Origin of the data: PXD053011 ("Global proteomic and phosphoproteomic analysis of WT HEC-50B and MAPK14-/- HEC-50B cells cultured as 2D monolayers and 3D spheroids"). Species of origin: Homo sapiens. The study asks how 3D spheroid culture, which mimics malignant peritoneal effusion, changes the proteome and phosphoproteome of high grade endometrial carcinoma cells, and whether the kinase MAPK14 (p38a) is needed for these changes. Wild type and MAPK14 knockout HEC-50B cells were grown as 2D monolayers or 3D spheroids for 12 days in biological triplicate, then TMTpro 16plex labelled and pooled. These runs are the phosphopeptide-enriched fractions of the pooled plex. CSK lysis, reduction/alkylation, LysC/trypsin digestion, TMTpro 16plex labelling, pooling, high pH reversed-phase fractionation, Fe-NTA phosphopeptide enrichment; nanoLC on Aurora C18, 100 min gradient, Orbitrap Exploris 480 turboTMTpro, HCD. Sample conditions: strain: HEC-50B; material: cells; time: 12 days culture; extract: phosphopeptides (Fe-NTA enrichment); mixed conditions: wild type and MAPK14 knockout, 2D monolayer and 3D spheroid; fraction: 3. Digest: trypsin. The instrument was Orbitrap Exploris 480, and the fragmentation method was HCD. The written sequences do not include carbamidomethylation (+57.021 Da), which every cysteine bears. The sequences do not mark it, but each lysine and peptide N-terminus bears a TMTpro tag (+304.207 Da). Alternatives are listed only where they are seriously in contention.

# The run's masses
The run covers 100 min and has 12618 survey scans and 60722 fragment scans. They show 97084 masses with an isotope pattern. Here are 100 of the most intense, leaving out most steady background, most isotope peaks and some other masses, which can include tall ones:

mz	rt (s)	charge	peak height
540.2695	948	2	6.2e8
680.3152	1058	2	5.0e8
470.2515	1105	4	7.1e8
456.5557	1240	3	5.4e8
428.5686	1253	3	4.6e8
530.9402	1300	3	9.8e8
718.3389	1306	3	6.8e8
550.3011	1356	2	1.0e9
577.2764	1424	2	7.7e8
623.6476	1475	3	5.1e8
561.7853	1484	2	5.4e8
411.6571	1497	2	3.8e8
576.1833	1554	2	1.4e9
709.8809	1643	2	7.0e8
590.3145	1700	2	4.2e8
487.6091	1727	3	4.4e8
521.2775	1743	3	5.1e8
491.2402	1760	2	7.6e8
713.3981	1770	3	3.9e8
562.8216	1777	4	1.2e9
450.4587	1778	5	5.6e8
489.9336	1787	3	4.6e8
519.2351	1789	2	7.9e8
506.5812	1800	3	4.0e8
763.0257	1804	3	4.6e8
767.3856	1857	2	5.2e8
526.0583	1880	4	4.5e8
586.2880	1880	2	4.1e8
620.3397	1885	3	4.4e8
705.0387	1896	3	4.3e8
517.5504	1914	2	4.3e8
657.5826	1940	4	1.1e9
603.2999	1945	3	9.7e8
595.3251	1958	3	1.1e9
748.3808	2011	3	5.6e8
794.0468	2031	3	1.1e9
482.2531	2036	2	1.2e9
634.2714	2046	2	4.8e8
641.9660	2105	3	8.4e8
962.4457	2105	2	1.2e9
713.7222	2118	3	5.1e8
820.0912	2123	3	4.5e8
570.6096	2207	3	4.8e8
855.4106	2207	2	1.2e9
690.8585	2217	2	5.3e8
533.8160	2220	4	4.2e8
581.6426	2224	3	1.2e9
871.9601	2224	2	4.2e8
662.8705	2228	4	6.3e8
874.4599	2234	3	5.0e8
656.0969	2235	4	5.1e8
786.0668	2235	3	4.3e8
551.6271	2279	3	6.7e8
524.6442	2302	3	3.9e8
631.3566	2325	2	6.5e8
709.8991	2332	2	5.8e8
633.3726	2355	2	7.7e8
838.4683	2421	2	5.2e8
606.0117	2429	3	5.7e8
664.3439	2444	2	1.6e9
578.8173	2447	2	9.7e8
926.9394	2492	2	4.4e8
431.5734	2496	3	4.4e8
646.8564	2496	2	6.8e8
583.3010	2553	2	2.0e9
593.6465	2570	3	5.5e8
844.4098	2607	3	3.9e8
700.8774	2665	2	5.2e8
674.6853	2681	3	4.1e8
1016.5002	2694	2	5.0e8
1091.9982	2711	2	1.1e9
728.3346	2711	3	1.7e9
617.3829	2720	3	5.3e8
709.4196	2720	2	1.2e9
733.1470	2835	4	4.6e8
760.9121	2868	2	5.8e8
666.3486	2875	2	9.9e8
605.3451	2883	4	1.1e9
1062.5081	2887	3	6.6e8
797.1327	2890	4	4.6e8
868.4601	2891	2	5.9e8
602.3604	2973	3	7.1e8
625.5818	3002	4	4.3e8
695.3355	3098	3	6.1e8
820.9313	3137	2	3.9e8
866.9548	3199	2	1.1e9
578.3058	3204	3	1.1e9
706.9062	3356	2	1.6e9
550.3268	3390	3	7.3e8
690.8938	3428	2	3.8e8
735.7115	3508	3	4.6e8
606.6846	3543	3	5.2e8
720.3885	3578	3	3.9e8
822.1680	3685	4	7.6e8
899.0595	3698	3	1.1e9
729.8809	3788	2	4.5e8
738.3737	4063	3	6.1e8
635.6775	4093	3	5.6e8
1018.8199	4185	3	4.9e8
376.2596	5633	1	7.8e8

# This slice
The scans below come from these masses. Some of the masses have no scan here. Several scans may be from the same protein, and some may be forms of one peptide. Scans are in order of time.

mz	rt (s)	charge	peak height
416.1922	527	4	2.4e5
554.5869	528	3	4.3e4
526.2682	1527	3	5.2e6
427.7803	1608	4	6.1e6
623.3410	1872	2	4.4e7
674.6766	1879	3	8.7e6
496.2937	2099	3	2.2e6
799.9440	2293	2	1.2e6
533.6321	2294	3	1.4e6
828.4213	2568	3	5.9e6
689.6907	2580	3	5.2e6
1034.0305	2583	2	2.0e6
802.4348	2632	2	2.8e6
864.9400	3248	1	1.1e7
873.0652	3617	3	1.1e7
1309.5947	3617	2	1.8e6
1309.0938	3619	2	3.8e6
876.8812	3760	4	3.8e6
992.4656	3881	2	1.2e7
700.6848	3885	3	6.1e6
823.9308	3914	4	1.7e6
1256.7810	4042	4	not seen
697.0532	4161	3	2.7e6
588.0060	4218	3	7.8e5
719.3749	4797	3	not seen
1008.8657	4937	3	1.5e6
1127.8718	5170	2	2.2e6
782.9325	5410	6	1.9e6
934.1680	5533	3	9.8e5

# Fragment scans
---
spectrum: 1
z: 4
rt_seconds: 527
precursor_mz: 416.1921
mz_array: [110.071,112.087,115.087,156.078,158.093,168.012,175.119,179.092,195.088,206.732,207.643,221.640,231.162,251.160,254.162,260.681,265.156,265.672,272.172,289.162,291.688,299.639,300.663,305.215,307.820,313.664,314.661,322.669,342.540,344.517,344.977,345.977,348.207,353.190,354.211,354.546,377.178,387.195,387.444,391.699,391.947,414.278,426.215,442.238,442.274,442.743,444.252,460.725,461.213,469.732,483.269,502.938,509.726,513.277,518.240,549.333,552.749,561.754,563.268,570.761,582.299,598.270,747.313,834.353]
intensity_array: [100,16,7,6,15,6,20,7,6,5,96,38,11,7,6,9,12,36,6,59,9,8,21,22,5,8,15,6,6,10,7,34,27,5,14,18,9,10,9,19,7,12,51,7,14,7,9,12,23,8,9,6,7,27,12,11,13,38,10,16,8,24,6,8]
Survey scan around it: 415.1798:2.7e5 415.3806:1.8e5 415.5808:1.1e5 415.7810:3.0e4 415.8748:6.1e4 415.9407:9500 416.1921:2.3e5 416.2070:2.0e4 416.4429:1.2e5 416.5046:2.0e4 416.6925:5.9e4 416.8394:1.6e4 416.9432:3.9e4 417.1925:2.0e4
Fragment matches:
110.071  imm H
112.087  imm R-17
158.093  y(1)-17
175.119  y(1)
195.088  internal HG
221.640  b(1)^2
254.162  internal PR
265.156  b(2)^2
289.162  y(3)
299.639  y(6)^2
305.215  intact tag
313.664  b(3)-18^2
322.669  b(3)^2
391.699  precursor-98^4
391.947  precursor-98^4 M+1
414.278  a(1)
426.215  y(8)^2
442.274  b(1)
460.725  y(9)-98^2
461.213  y(5)
518.240  y(10)-98^2
561.754  y(11)-98^2
563.268  internal PRHGD
598.270  y(6)
Hits:
#1 HSDS[+79.9663]PRHGDGGR (confidence 98%)
Source protein: ATP-dependent RNA helicase DDX42 (DDX42, Q86XP3)

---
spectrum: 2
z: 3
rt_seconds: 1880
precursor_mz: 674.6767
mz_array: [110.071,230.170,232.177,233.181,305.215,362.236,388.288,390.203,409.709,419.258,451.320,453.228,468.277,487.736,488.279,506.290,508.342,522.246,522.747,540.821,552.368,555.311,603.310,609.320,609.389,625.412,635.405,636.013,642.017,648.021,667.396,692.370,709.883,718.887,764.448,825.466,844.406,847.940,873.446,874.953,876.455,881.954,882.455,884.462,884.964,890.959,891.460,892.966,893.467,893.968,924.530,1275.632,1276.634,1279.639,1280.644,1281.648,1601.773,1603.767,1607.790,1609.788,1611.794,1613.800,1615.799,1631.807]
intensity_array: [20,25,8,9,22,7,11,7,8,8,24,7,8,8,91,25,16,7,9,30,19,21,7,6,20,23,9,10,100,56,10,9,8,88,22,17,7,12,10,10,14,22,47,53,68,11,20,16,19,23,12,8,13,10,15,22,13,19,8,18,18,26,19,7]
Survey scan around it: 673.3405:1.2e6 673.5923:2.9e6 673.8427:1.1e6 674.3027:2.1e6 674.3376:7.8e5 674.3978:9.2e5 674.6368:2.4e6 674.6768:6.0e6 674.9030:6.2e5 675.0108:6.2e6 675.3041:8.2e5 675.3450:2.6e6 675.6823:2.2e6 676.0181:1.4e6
Fragment matches:
305.215  intact tag
362.236  b(1)
419.258  b(2)
451.320  y(1)
488.279  b(3)-98
508.342  y(2)
540.821  y(7)^2
609.389  y(3)
642.017  precursor-98^3
709.883  y(11)-18^2
718.887  y(11)^2
825.466  y(5)
844.406  b(7)-98
924.530  y(6)
1603.767  y(12)
Hits:
#1 GGS[+79.9663]PGSDRVSETGK (confidence 75%)
#2 GGSPGS[+79.9663]DRVSETGK (confidence 25%)
Source protein: Putative Polycomb group protein ASXL2 (ASXL2, Q76L83)

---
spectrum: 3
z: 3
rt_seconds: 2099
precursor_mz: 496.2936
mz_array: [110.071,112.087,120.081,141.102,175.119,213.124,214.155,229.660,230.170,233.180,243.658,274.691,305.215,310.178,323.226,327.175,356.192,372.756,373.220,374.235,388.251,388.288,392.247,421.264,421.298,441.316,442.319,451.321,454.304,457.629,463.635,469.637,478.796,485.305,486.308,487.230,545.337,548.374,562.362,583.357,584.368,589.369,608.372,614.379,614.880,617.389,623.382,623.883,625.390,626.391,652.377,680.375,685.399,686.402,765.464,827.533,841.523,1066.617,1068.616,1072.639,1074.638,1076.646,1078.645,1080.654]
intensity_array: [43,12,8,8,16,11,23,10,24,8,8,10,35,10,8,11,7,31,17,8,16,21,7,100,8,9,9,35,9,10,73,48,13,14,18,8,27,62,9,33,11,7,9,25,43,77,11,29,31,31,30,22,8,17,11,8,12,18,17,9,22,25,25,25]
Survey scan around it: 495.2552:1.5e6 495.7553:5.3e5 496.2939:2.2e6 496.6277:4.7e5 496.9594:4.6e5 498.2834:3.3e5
Fragment matches:
112.087  imm R-17
274.691  y(2)^2
305.215  intact tag
421.264  b(5)-98^2
451.321  y(1)
463.635  precursor-98^3
545.337  b(2)-17
548.374  y(2)
562.362  b(2)
617.389  y(3)-98
827.533  y(5)-98
841.523  b(5)-98
Hits:
#1 TRPIS[+79.9663]PK (confidence 65%)
#2 none of these (confidence 35%)
Source protein: Pre-B-cell leukemia transcription factor 1 (PBX1, P40424) (or a close relative), if the peptide is right

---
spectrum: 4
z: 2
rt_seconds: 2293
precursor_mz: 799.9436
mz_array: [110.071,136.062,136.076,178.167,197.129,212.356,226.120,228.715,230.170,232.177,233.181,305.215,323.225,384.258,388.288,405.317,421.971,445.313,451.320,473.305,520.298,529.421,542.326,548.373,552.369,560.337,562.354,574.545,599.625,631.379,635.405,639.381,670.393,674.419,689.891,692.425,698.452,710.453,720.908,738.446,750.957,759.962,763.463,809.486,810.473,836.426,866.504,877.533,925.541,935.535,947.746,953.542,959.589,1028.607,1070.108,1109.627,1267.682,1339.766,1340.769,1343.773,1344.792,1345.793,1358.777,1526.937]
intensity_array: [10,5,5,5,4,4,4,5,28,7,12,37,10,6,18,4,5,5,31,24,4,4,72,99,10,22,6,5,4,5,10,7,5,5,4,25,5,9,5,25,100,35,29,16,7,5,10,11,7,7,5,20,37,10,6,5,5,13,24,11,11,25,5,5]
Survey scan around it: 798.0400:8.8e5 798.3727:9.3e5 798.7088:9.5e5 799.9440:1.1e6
Fragment matches:
197.129  internal PV
305.215  intact tag
445.313  a(2)
451.320  y(1)
473.305  b(2)
542.326  b(3)-98
548.373  y(2)
635.405  y(3)
639.381  b(4)-98
674.419  y(4)-18
692.425  y(4)
738.446  b(5)-98
750.957  precursor-98^2
763.463  y(5)
809.486  b(6)-98
836.426  b(5)
866.504  b(7)-98
953.542  b(8)-98
959.589  y(7)
1028.607  y(8)-98
Hits:
#1 PAS[+79.9663]PVAGSPK (confidence 99%)
Source protein: Bifunctional coenzyme A synthase (COASY, Q13057)

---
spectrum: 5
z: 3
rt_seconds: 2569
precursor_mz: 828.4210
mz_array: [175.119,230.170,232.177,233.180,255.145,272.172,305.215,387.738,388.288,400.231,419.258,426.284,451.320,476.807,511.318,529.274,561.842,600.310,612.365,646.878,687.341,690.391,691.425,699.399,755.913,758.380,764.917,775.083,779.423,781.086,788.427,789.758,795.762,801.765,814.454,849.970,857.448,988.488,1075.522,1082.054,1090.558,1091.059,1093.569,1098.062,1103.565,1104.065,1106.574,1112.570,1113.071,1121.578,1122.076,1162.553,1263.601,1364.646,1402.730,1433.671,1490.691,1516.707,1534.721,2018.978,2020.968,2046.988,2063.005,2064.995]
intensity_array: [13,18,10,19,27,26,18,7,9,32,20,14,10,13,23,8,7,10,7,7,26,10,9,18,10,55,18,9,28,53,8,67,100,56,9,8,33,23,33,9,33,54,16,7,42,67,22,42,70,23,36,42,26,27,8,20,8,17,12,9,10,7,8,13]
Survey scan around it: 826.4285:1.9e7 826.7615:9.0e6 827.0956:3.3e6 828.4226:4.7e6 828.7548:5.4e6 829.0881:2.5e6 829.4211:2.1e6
Fragment matches:
175.119  y(1)
255.145  y(2)-17
272.172  y(2)
305.215  intact tag
400.231  y(3)
419.258  b(1)
426.284  b(2)^2
476.807  b(3)^2
511.318  b(4)-98^2
529.274  y(4)
561.842  b(5)-98^2
600.310  y(5)
612.365  b(6)-98^2
687.341  y(6)
699.399  b(8)-98^2
758.380  y(7)
764.917  b(9)-98^2
795.762  precursor-98^3
814.454  b(10)-98^2
849.970  b(11)-98^2
857.448  y(8)
988.488  y(9)
1075.522  y(10)
1162.553  y(11)
1263.601  y(12)
1364.646  y(13)
1433.671  y(14)-98
1534.721  y(15)-98
2046.988  y(16)-18
2064.995  y(16)
Hits:
#1 NKTS[+79.9663]TTSSMVASAEQPR (confidence 98%)
Source protein: Protein phosphatase inhibitor 2 (PPP1R2, P41236) (or a close relative)

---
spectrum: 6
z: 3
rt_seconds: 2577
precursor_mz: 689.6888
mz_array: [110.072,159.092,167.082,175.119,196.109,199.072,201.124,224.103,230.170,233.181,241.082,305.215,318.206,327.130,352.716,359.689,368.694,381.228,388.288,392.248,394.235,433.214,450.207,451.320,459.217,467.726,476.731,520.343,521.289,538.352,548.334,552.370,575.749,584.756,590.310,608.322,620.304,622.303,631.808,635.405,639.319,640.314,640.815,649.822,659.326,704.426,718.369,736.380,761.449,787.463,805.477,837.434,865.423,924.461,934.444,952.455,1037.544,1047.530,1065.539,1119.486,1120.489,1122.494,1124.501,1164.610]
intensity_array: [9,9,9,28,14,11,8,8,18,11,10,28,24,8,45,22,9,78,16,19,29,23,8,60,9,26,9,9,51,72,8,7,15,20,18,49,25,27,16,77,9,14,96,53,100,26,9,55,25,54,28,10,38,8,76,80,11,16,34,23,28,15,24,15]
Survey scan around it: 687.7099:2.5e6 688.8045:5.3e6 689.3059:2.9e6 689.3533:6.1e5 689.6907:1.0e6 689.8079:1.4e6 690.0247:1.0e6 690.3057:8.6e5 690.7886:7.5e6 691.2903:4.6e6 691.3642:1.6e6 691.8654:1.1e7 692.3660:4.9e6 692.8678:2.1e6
Fragment matches:
201.124  internal SL
305.215  intact tag
318.206  y(3)^2
352.716  y(4)-98^2
392.248  b(1)
451.320  y(1)
520.343  y(2)-18
521.289  b(2)
538.352  y(2)
590.310  b(3)-18
608.322  b(3)
635.405  y(3)
704.426  y(4)-98
718.369  b(4)-18
736.380  b(4)
805.477  y(5)-98
865.423  b(5)
924.461  a(6)
934.444  b(6)-18
952.455  b(6)
1037.544  a(7)
1047.530  b(7)-18
1065.539  b(7)
1164.610  b(8)
Hits:
#1 SESQESLVTS[+79.9663]PSK (confidence 98%)
Source protein: Putative Polycomb group protein ASXL2 (ASXL2, Q76L83)

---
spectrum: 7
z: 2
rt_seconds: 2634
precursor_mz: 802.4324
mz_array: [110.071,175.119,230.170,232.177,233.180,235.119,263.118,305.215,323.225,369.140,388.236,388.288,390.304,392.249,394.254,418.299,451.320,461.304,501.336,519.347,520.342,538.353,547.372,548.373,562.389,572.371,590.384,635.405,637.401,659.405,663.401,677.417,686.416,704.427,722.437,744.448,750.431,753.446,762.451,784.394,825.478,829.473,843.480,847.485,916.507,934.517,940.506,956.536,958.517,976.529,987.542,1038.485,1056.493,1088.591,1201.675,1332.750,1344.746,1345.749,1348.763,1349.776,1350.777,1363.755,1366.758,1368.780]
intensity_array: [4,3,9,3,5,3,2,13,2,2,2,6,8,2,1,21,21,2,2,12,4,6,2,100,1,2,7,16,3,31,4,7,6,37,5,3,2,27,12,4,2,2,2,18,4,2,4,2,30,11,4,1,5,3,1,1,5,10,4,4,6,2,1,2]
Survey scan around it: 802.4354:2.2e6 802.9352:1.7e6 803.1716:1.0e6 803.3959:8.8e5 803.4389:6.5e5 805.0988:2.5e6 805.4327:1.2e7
Fragment matches:
305.215  intact tag
390.304  a(1)
418.299  b(1)
451.320  y(1)
501.336  b(2)-18
519.347  b(2)
548.373  y(2)
562.389  a(3)
572.371  b(3)-18
590.384  b(3)
659.405  b(4)-98
663.401  y(3)
750.431  y(4)
753.446  precursor-98^2
829.473  y(5)-18
847.485  y(5)
916.507  y(6)-98
958.517  b(7)-98
987.542  y(7)-98
1038.485  b(7)-18
1056.493  b(7)
1088.591  y(8)-98
Hits:
#1 LTAS[+79.9663]PSDPK (confidence 99%)
Source protein: Putative Polycomb group protein ASXL2 (ASXL2, Q76L83)

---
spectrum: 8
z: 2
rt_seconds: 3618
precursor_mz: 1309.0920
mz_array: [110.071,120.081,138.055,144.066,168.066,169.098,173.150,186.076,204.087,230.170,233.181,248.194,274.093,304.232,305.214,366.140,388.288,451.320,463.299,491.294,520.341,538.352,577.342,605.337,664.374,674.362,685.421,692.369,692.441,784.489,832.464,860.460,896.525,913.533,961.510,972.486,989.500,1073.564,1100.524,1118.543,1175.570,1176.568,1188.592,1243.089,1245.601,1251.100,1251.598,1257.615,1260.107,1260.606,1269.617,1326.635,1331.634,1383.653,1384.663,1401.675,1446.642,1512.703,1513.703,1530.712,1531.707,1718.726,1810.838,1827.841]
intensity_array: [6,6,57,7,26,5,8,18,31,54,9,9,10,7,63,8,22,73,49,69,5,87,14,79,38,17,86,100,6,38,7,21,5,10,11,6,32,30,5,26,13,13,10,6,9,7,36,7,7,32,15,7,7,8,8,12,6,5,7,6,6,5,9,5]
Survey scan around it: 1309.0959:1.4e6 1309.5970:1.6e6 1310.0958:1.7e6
Fragment matches:
120.081  imm F
169.098  internal PA
305.214  intact tag
451.320  y(1)
463.299  a(1)
491.294  b(1)
520.341  y(2)-18
538.352  y(2)
577.342  a(2)
605.337  b(2)
664.374  a(3)
674.362  b(3)-18
685.421  y(3)
692.369  b(3)
784.489  y(4)
832.464  a(5)
860.460  b(5)
913.533  y(5)
961.510  a(6)
989.500  b(6)
1073.564  y(6)
1100.524  b(7)-18
1118.543  b(7)
1175.570  b(8)
1176.568  b(8) M+1
1188.592  y(7)
1257.615  y(8)-98
1260.107  precursor-98^2
1401.675  y(10)-98
1446.642  b(11)-98
1530.712  y(11)-98
1531.707  y(11)-98 M+1
1827.841  y(14)-98
Hits:
#1 WNSPAEEGSS[+79.9663]DCEVFSK (confidence 85%)
#2 WNSPAEEGS[+79.9663]SDCEVFSK (confidence 15%)
Source protein: Heat shock 70 kDa protein 4 (HSPA4, P34932)

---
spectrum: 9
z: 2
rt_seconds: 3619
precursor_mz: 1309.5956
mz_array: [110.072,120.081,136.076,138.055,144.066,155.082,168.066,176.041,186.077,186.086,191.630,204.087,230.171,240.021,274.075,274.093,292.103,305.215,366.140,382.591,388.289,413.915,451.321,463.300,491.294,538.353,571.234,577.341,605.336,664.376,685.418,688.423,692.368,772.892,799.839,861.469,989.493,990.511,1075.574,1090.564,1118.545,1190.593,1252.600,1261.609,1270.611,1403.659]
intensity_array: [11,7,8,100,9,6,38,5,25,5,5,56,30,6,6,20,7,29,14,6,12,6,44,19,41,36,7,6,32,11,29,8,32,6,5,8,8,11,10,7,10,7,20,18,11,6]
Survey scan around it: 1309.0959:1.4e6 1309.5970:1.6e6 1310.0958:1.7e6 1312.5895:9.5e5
Fragment matches:
120.081  imm F
305.215  intact tag
451.321  y(1)
463.300  a(1)
491.294  b(1)
538.353  y(2)
577.341  a(2)
605.336  b(2)
664.376  a(3)
685.418  y(3)
692.368  b(3)
989.493  b(6)
1118.545  b(7)
Hits:
#1 WNSPAEEGS[+79.9663]SDCEVFSK at M+1 (confidence 50%)
#2 WNSPAEEGSS[+79.9663]DCEVFSK at M+1 (confidence 45%)
Source protein: Heat shock 70 kDa protein 4 (HSPA4, P34932)

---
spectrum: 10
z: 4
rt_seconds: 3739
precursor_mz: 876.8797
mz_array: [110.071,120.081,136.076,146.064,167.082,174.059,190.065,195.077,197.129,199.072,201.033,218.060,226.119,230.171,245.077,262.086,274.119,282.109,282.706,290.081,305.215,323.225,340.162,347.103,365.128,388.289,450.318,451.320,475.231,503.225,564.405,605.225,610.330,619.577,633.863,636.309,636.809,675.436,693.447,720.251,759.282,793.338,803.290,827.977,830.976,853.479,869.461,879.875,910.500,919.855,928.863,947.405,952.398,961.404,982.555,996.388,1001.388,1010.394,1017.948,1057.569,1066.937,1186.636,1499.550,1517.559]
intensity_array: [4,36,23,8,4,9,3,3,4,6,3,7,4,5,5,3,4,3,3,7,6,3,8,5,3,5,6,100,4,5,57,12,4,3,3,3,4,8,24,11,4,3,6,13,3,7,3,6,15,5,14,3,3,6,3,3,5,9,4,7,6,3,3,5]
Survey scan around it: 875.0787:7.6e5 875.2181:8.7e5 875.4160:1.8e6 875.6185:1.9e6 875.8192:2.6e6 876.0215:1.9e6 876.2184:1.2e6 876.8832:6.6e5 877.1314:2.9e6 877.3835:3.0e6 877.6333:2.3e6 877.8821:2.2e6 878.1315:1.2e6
Fragment matches: none
Hits: unknown

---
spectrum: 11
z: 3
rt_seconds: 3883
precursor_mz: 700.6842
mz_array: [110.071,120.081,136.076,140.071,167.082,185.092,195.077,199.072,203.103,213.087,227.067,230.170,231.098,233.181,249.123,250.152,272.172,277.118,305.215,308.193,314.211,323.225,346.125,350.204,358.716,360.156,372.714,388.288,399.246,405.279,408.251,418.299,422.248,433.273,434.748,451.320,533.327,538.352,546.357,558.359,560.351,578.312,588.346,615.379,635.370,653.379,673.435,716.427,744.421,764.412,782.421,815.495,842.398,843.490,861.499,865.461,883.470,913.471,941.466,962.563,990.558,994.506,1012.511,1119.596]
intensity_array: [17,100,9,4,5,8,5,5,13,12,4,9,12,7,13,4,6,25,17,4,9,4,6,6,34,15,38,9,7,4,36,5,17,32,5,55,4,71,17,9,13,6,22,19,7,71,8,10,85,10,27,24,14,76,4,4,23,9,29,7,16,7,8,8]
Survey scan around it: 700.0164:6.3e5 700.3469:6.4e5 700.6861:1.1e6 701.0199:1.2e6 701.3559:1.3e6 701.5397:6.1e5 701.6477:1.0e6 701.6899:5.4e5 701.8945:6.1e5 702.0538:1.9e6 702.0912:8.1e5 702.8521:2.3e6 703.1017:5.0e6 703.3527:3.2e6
Fragment matches:
120.081  imm F
203.103  internal ET-28
213.087  internal ET-18
231.098  internal ET
249.123  internal FE-28
277.118  internal FE
305.215  intact tag
346.125  internal TED
405.279  a(1)
433.273  b(1)
451.320  y(1)
538.352  y(2)
546.357  b(2)
615.379  b(3)-98
635.370  y(3)-18
653.379  y(3)
744.421  b(4)-98
764.412  y(4)-18
782.421  y(4)
842.398  b(4)
843.490  b(5)-98
865.461  y(5)-18
883.470  y(5)
913.471  a(5)
941.466  b(5)
990.558  b(6)-98
994.506  y(6)-18
1012.511  y(6)
1119.596  b(7)-98
Hits:
#1 QLS[+79.9663]EVFETEDSK (confidence 99%)
Source protein: Cell division cycle-associated protein 3 (CDCA3, Q99618)

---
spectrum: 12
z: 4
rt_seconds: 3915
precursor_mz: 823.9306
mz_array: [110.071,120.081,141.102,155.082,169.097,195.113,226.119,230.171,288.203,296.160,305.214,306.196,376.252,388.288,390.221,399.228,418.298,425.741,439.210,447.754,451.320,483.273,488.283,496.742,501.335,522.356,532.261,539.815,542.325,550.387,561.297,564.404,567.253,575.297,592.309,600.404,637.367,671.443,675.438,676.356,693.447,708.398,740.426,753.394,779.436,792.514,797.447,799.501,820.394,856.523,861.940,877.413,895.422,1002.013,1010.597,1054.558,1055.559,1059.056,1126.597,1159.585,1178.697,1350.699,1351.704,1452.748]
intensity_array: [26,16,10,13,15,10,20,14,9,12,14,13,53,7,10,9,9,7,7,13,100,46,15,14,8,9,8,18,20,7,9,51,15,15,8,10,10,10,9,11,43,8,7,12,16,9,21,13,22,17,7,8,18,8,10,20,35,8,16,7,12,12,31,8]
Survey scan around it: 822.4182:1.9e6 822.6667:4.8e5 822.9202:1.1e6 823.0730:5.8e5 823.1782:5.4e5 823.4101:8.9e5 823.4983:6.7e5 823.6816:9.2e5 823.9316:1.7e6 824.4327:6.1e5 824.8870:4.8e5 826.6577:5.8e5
Fragment matches:
110.071  imm H
226.119  internal GPA
305.214  intact tag
376.252  b(1)
451.320  y(1)
542.325  b(3)-98
564.404  y(2)
675.438  y(3)-18
693.447  y(3)
740.426  b(5)-98
792.514  y(4)
797.447  b(6)-98
820.394  b(5)-18
877.413  b(6)-18
895.422  b(6)
1002.013  y(17)^2
1350.699  y(10)-17
1351.704  y(10)-17 M+1
Hits:
#1 APS[+79.9663]PTGPALISGASPVHCAADGTVELK at M+1 (confidence 90%)
Source protein: Putative Polycomb group protein ASXL2 (ASXL2, Q76L83)

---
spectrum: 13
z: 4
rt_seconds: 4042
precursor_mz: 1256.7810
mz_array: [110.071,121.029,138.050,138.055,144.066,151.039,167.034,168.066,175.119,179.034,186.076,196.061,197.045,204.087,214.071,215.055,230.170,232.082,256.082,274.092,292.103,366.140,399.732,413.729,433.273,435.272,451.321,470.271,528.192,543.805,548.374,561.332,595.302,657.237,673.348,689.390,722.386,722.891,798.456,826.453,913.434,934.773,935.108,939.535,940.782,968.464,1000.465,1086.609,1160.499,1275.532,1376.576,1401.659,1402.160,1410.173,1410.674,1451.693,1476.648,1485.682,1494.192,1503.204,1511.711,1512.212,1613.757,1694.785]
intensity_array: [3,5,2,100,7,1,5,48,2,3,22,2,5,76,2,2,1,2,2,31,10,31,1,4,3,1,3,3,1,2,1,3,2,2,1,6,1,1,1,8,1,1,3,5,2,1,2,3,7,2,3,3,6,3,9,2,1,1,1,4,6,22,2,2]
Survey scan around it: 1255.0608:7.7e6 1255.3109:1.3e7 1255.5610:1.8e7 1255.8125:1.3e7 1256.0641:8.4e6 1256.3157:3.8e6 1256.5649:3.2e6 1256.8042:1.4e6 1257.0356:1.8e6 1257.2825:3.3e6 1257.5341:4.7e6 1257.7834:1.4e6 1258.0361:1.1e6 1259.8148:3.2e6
Fragment matches:
110.071  imm H
138.055  HexNAc fragment oxonium
144.066  HexNAc fragment oxonium
168.066  HexNAc-2H2O oxonium
175.119  y(1)
186.076  HexNAc-H2O oxonium
204.087  HexNAc oxonium
274.092  NeuAc-H2O oxonium
292.103  NeuAc oxonium
366.140  HexHexNAc oxonium
413.729  b(4)^2
433.273  b(1)
435.272  y(3)
470.271  b(5)^2
528.192  Hex2HexNAc oxonium
543.805  b(6)^2
561.332  b(2)
595.302  y(4)
657.237  HexHexNAcNeuAc oxonium
689.390  b(3)
722.386  b(10)^2
722.891  b(10)^2 M+1
798.456  a(4)
826.453  b(4)
913.434  y(7)
939.535  b(5)
1000.465  y(8)
1086.609  b(6)
1160.499  y(9)
1275.532  y(10)
1376.576  y(11)
1410.173  Y0^2
1410.674  Y0^2 M+1
1511.711  Y1^2
1512.212  Y1^2 M+1
Hits:
#1 QQQHLFGSNVTDCSGNFCLFR plus an N-glycan of composition HexNAc4Hex5NeuAc2 (+2204.772 Da), site not determined (confidence 90%)
Source protein: Serotransferrin (TF, P02787)

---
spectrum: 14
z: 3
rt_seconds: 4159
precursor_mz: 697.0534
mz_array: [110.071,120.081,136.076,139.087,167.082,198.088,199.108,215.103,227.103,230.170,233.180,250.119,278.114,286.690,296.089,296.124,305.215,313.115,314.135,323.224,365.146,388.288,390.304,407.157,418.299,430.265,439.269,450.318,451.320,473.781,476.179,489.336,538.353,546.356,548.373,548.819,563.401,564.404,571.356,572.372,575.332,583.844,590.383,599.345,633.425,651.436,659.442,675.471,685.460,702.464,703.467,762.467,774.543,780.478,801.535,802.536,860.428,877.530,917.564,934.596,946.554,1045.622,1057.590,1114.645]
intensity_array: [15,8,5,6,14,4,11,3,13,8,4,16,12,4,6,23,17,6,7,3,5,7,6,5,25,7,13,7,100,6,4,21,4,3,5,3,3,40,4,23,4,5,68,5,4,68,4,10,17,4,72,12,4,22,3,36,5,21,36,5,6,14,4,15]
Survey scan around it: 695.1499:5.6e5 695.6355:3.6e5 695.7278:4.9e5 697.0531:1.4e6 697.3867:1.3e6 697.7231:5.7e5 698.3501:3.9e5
Fragment matches:
199.108  internal PE-28
215.103  internal VD
227.103  internal PE
296.124  internal PES-18
305.215  intact tag
314.135  internal PES
390.304  a(1)
418.299  b(1)
430.265  y(5)-18^2
439.269  y(5)^2
451.320  y(1)
473.781  y(6)-98^2
489.336  b(2)
564.404  y(2)
572.372  b(3)-18
590.383  b(3)
633.425  y(3)-18
651.436  y(3)
675.471  a(4)
685.460  b(4)-18
703.467  b(4)
762.467  y(4)-18
774.543  a(5)
780.478  y(4)
802.536  b(5)
877.530  y(5)
917.564  b(6)
946.554  y(6)-98
1045.622  b(7)
1114.645  b(8)-98
Hits:
#1 LATLVDQS[+79.9663]PESLK (confidence 99%)
Source protein: Putative Polycomb group protein ASXL2 (ASXL2, Q76L83)

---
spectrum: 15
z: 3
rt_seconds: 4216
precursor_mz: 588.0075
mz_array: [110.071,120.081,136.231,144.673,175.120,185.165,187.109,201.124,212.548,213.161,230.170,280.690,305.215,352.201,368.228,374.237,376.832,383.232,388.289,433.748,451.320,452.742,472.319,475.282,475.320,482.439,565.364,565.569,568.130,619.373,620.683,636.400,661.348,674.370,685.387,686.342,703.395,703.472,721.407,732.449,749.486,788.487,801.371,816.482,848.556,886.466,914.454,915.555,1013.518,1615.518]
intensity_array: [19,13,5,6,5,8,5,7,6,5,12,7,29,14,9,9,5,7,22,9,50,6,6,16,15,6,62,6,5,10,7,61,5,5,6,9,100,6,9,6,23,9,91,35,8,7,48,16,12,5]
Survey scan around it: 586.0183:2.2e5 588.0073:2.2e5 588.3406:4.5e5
Fragment matches:
185.165  internal IV-28
213.161  internal IV
305.215  intact tag
451.320  y(1)
475.282  b(2)-98
565.364  y(2)
619.373  y(3)-17
636.400  y(3)
686.342  b(3)
703.395  b(4)-98
732.449  y(4)-17
749.486  y(4)
801.371  b(4)
816.482  b(5)-98
848.556  y(5)
886.466  a(5)
914.454  b(5)
915.555  b(6)-98
1013.518  b(6)
Hits:
#1 S[+79.9663]TLDIVLANK (confidence 85%)
#2 ST[+79.9663]LDIVLANK (confidence 15%)
Source protein: Ribonucleoside-diphosphate reductase large subunit (RRM1, P23921)

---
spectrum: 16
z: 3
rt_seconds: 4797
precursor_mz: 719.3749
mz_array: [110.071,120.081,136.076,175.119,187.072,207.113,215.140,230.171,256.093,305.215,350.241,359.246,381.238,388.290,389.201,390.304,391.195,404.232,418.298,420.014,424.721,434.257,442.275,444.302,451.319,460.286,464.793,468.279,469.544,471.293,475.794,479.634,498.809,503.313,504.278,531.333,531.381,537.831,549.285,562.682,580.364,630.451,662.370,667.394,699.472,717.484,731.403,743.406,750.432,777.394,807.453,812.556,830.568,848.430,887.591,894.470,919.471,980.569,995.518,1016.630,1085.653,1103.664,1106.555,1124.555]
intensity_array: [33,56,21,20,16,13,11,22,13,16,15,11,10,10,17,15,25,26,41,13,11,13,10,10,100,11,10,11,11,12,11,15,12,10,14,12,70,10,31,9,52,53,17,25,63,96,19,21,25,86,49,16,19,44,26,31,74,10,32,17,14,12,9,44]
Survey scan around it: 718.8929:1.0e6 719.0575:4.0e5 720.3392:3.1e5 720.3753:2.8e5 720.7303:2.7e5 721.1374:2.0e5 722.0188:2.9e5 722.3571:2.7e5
Fragment matches:
136.076  imm Y
175.119  y(1)
305.215  intact tag
391.195  y(3)
434.257  b(1)
504.278  y(4)
549.285  b(2)
662.370  b(3)
731.403  y(6)
777.394  b(4)
848.430  b(5)
894.470  y(7)
919.471  b(6)
995.518  y(8)
1106.555  y(9)-18
1124.555  y(9)
Hits:
#1 EDIDAAIETYNLLSER (confidence 99%)
Source protein: Ribonucleoside-diphosphate reductase large subunit (RRM1, P23921)

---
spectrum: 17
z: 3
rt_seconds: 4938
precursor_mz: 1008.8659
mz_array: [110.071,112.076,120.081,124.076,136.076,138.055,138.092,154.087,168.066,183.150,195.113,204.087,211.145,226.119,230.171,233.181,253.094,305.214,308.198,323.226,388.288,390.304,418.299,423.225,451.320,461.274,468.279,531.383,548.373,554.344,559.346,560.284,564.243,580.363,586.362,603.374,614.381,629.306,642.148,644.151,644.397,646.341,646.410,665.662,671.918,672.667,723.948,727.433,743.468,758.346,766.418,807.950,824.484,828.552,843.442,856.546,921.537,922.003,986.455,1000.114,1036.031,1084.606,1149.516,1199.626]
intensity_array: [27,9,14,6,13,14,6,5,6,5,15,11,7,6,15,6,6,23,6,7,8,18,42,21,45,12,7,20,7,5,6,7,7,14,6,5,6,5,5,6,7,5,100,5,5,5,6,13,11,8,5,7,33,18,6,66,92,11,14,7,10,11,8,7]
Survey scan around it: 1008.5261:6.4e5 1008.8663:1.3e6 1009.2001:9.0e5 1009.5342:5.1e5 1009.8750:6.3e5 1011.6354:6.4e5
Fragment matches:
110.071  imm H
120.081  imm F
136.076  imm Y
183.150  internal PL-28
195.113  internal PP
211.145  internal PL
253.094  internal DH
305.214  intact tag
308.198  internal PLP
390.304  a(1)
418.299  b(1)
423.225  internal DPLP
451.320  y(1)
461.274  y(5)^2
531.383  b(2)
560.284  internal PPIDH
580.363  y(2)
646.410  b(3)
727.433  y(3)
743.468  b(4)
824.484  y(4)
828.552  a(5)
856.546  b(5)
921.537  y(5)
1084.606  y(6)
1199.626  y(7)
Hits:
#1 IIDPLPPIDHS[+79.9663]EIDYPPFEK at M+1 (confidence 99%)
Source protein: ATP-dependent RNA helicase DDX42 (DDX42, Q86XP3)

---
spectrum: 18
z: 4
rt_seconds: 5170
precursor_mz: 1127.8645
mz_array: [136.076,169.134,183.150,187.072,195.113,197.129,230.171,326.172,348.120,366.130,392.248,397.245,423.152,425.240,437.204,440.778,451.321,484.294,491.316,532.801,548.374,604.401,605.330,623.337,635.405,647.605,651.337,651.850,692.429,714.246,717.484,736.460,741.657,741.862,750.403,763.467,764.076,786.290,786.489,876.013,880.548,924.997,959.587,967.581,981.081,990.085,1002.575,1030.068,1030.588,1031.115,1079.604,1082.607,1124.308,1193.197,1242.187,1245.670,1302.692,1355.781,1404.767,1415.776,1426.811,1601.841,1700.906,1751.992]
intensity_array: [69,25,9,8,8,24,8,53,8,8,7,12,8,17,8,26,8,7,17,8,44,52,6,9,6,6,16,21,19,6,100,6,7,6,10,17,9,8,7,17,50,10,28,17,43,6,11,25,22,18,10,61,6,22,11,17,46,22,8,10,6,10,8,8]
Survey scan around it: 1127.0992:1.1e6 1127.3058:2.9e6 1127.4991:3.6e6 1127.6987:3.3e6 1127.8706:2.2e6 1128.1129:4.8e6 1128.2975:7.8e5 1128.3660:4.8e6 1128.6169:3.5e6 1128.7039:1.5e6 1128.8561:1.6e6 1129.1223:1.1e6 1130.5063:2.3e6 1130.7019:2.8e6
Against scan 4, this peptide measures about 2909.56 Da heavier. Recurring here: scan 4's y(1), y(2), y(3), y(4), y(5) and y(7).
Fragment matches:
136.076  imm Y
169.134  internal VP-28
187.072  internal GE
197.129  internal VP
326.172  internal EVP
348.120  internal YSD-18
366.130  internal YSD
392.248  b(1)
423.152  internal SDYG
425.240  internal EVPV
451.321  y(1)
491.316  b(2)
548.374  y(2)
604.401  b(3)
635.405  y(3)
651.337  internal PVEPLD
692.429  y(4)
717.484  b(4)
763.467  y(5)
876.013  y(15)-98^2
880.548  b(5)
924.997  y(15)^2
959.587  y(7)
967.581  b(6)
981.081  y(17)-98^2
1030.068  y(17)^2
1079.604  y(18)^2
1082.607  b(7)
1193.197  y(21)-98^2
1242.187  y(21)^2
1245.670  b(8)
1302.692  b(9)
1355.781  y(24)-98^2
1404.767  y(24)^2
1415.776  b(10)
1601.841  b(12)
1700.906  b(13)
Hits:
#1 SVLLYSDYGIGEVPVEPLDVPLPSTIRPAS[+79.9663]PVAGSPK (confidence 90%)
#2 SVLLYSDYGIGEVPVEPLDVPLPS[+79.9663]TIRPASPVAGSPK (confidence 5%)
Source protein: Bifunctional coenzyme A synthase (COASY, Q13057)

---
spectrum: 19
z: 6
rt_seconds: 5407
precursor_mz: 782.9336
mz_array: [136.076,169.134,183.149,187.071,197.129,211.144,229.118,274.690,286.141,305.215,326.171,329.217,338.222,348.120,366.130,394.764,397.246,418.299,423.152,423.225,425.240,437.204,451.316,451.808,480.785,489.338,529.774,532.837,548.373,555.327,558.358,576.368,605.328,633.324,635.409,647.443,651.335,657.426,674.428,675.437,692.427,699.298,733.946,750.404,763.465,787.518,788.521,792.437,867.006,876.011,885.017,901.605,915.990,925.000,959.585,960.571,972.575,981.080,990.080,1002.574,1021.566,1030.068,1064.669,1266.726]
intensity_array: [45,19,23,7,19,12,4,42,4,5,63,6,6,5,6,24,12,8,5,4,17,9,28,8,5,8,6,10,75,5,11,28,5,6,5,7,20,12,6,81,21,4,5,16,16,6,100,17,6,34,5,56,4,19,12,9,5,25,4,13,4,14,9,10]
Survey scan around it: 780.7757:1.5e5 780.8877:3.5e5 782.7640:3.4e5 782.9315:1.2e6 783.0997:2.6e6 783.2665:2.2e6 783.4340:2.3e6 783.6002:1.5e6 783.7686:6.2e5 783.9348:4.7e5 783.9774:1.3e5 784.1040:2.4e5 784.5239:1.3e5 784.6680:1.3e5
Relative to scan 18, the neutral mass is about 184.13 Da heavier. Recurring here: that scan's y(1), y(2), y(3), y(4), y(5), y(7), y(15)^2 and y(17)^2. Shifted by that mass: scan 18's b(1) to 576.368 (b(3) here), b(2) to 675.437 (b(4) here), b(3) to 788.521 (b(5) here), b(4) to 901.605 (b(6) here), b(5) to 1064.669 (b(7) here).
Fragment matches:
136.076  imm Y
169.134  internal VP-28
183.149  internal PL-28
187.071  internal GE
197.129  internal VP
211.144  internal PL
229.118  internal EV
274.690  y(2)^2
286.141  internal GEV
305.215  intact tag
326.171  internal EVP
348.120  internal YSD-18
366.130  internal YSD
418.299  b(1)
423.152  internal SDYG
423.225  internal PVEP
425.240  internal EVPV
451.316  y(1)
489.338  b(2)
548.373  y(2)
555.327  internal PSTIR
558.358  b(3)-18
576.368  b(3)
635.409  y(3)
647.443  a(4)
651.335  internal PVEPLD
657.426  b(4)-18
675.437  b(4)
692.427  y(4)
763.465  y(5)
788.521  b(5)
876.011  y(15)-98^2
901.605  b(6)
915.990  y(15)-18^2
925.000  y(15)^2
959.585  y(7)
981.080  y(17)-98^2
1030.068  y(17)^2
1064.669  b(7)
1266.726  b(9)
Hits:
#1 LASVLLYSDYGIGEVPVEPLDVPLPSTIRPAS[+79.9663]PVAGSPK (confidence 80%)
#2 LASVLLYSDYGIGEVPVEPLDVPLPS[+79.9663]TIRPASPVAGSPK (confidence 5%)
#3 none of these (confidence 15%)
Source protein: Bifunctional coenzyme A synthase (COASY, Q13057)

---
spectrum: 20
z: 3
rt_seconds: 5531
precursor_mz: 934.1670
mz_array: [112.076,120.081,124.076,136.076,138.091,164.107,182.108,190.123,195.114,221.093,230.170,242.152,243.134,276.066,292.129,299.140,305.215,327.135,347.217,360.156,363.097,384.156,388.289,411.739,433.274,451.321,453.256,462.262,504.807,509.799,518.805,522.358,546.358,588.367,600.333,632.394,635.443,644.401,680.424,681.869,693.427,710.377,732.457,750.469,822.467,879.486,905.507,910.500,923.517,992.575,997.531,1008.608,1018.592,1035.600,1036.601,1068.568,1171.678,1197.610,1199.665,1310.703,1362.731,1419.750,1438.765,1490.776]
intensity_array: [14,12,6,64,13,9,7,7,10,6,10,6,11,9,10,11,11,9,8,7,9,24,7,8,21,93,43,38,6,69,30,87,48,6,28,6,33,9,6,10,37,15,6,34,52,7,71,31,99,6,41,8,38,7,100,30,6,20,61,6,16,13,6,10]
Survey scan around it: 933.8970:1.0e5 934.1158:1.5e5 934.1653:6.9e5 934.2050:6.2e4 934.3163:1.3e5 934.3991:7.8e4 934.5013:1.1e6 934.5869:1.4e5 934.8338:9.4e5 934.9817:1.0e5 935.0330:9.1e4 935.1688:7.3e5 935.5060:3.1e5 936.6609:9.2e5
Fragment matches:
120.081  imm F
136.076  imm Y
221.093  internal YG
242.152  internal GAL
243.134  internal LE
276.066  internal CD
292.129  internal YGA
299.140  internal YY-28
305.215  intact tag
327.135  internal YY
363.097  internal SCD
384.156  internal YYG
433.274  b(1)
451.321  y(1)
522.358  y(2)
546.358  b(2)
635.443  y(3)
693.427  b(3)
732.457  y(4)-18
750.469  y(4)
822.467  b(4)
905.507  b(5)-18
910.500  y(5)
923.517  b(5)
997.531  y(6)
1008.608  a(6)
1018.592  b(6)-18
1036.601  b(6)
1068.568  y(7)
1197.610  y(8)
1199.665  b(7)
1310.703  y(9)
1362.731  b(8)
1419.750  b(9)
1438.765  y(11)
1490.776  b(10)
Hits:
#1 QIFETIYYGALEASCDLAK (confidence 99%)
Source protein: Ribonucleoside-diphosphate reductase large subunit (RRM1, P23921)

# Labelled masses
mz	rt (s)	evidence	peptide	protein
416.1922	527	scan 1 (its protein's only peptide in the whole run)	HSDS[+79.9663]PRHGDGGR	DDX42 (rests on one peptide)
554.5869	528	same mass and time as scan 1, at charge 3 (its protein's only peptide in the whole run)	HSDS[+79.9663]PRHGDGGR	DDX42 (rests on one peptide)
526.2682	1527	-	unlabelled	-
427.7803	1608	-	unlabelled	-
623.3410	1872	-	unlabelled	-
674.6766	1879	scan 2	GGS[+79.9663]PGSDRVSETGK (site uncertain)	ASXL2
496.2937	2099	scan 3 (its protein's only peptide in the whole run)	TRPIS[+79.9663]PK (uncertain)	PBX1 (or a close relative), if the peptide is right (rests on one peptide)
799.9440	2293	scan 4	PAS[+79.9663]PVAGSPK	COASY
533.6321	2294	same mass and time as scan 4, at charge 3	PAS[+79.9663]PVAGSPK	COASY
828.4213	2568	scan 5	NKTS[+79.9663]TTSSMVASAEQPR	PPP1R2 (or a close relative)
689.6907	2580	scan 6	SESQESLVTS[+79.9663]PSK	ASXL2
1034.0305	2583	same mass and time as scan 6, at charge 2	SESQESLVTS[+79.9663]PSK	ASXL2
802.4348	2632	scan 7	LTAS[+79.9663]PSDPK	ASXL2
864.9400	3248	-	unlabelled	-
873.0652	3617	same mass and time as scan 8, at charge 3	WNSPAEEGSS[+79.9663]DCEVFSK (site uncertain)	HSPA4
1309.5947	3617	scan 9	WNSPAEEGS[+79.9663]SDCEVFSK at M+1 (site uncertain)	HSPA4
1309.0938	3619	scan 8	WNSPAEEGSS[+79.9663]DCEVFSK (site uncertain)	HSPA4
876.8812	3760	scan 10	unlabelled	-
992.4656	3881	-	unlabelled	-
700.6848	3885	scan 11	QLS[+79.9663]EVFETEDSK	CDCA3
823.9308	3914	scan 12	APS[+79.9663]PTGPALISGASPVHCAADGTVELK at M+1	ASXL2
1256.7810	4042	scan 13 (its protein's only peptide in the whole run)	QQQHLFGSNVTDCSGNFCLFR with an N-glycan of composition HexNAc4Hex5NeuAc2 (+2204.772 Da) (unlocalised)	TF (rests on one peptide)
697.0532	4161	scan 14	LATLVDQS[+79.9663]PESLK	ASXL2
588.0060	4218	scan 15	S[+79.9663]TLDIVLANK (site uncertain)	RRM1
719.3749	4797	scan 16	EDIDAAIETYNLLSER	RRM1
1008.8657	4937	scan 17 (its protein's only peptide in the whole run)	IIDPLPPIDHS[+79.9663]EIDYPPFEK at M+1	DDX42 (rests on one peptide)
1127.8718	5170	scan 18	SVLLYSDYGIGEVPVEPLDVPLPSTIRPAS[+79.9663]PVAGSPK (site uncertain)	COASY
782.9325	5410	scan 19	LASVLLYSDYGIGEVPVEPLDVPLPSTIRPAS[+79.9663]PVAGSPK (site uncertain)	COASY
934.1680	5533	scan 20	QIFETIYYGALEASCDLAK	RRM1

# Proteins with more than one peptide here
- Scans 1 and 17: 2 peptides of ATP-dependent RNA helicase DDX42 (DDX42, Q86XP3). These scans cover residues 196-215 and 828-839 of its 938 residues.
- Scans 2, 6, 7, 12 and 14: 5 peptides of Putative Polycomb group protein ASXL2 (ASXL2, Q76L83). These scans cover residues 392-400, 515-527, 555-567, 712-725 and 832-858 of its 1435 residues.
- Scans 4, 18 and 19: 3 peptides of Bifunctional coenzyme A synthase (COASY, Q13057). These scans cover residues 147-185 of its 564 residues.
- Scans 15, 16 and 20: 3 peptides of Ribonucleoside-diphosphate reductase large subunit (RRM1, P23921). These scans cover residues 119-128, 181-196 and 530-548 of its 792 residues.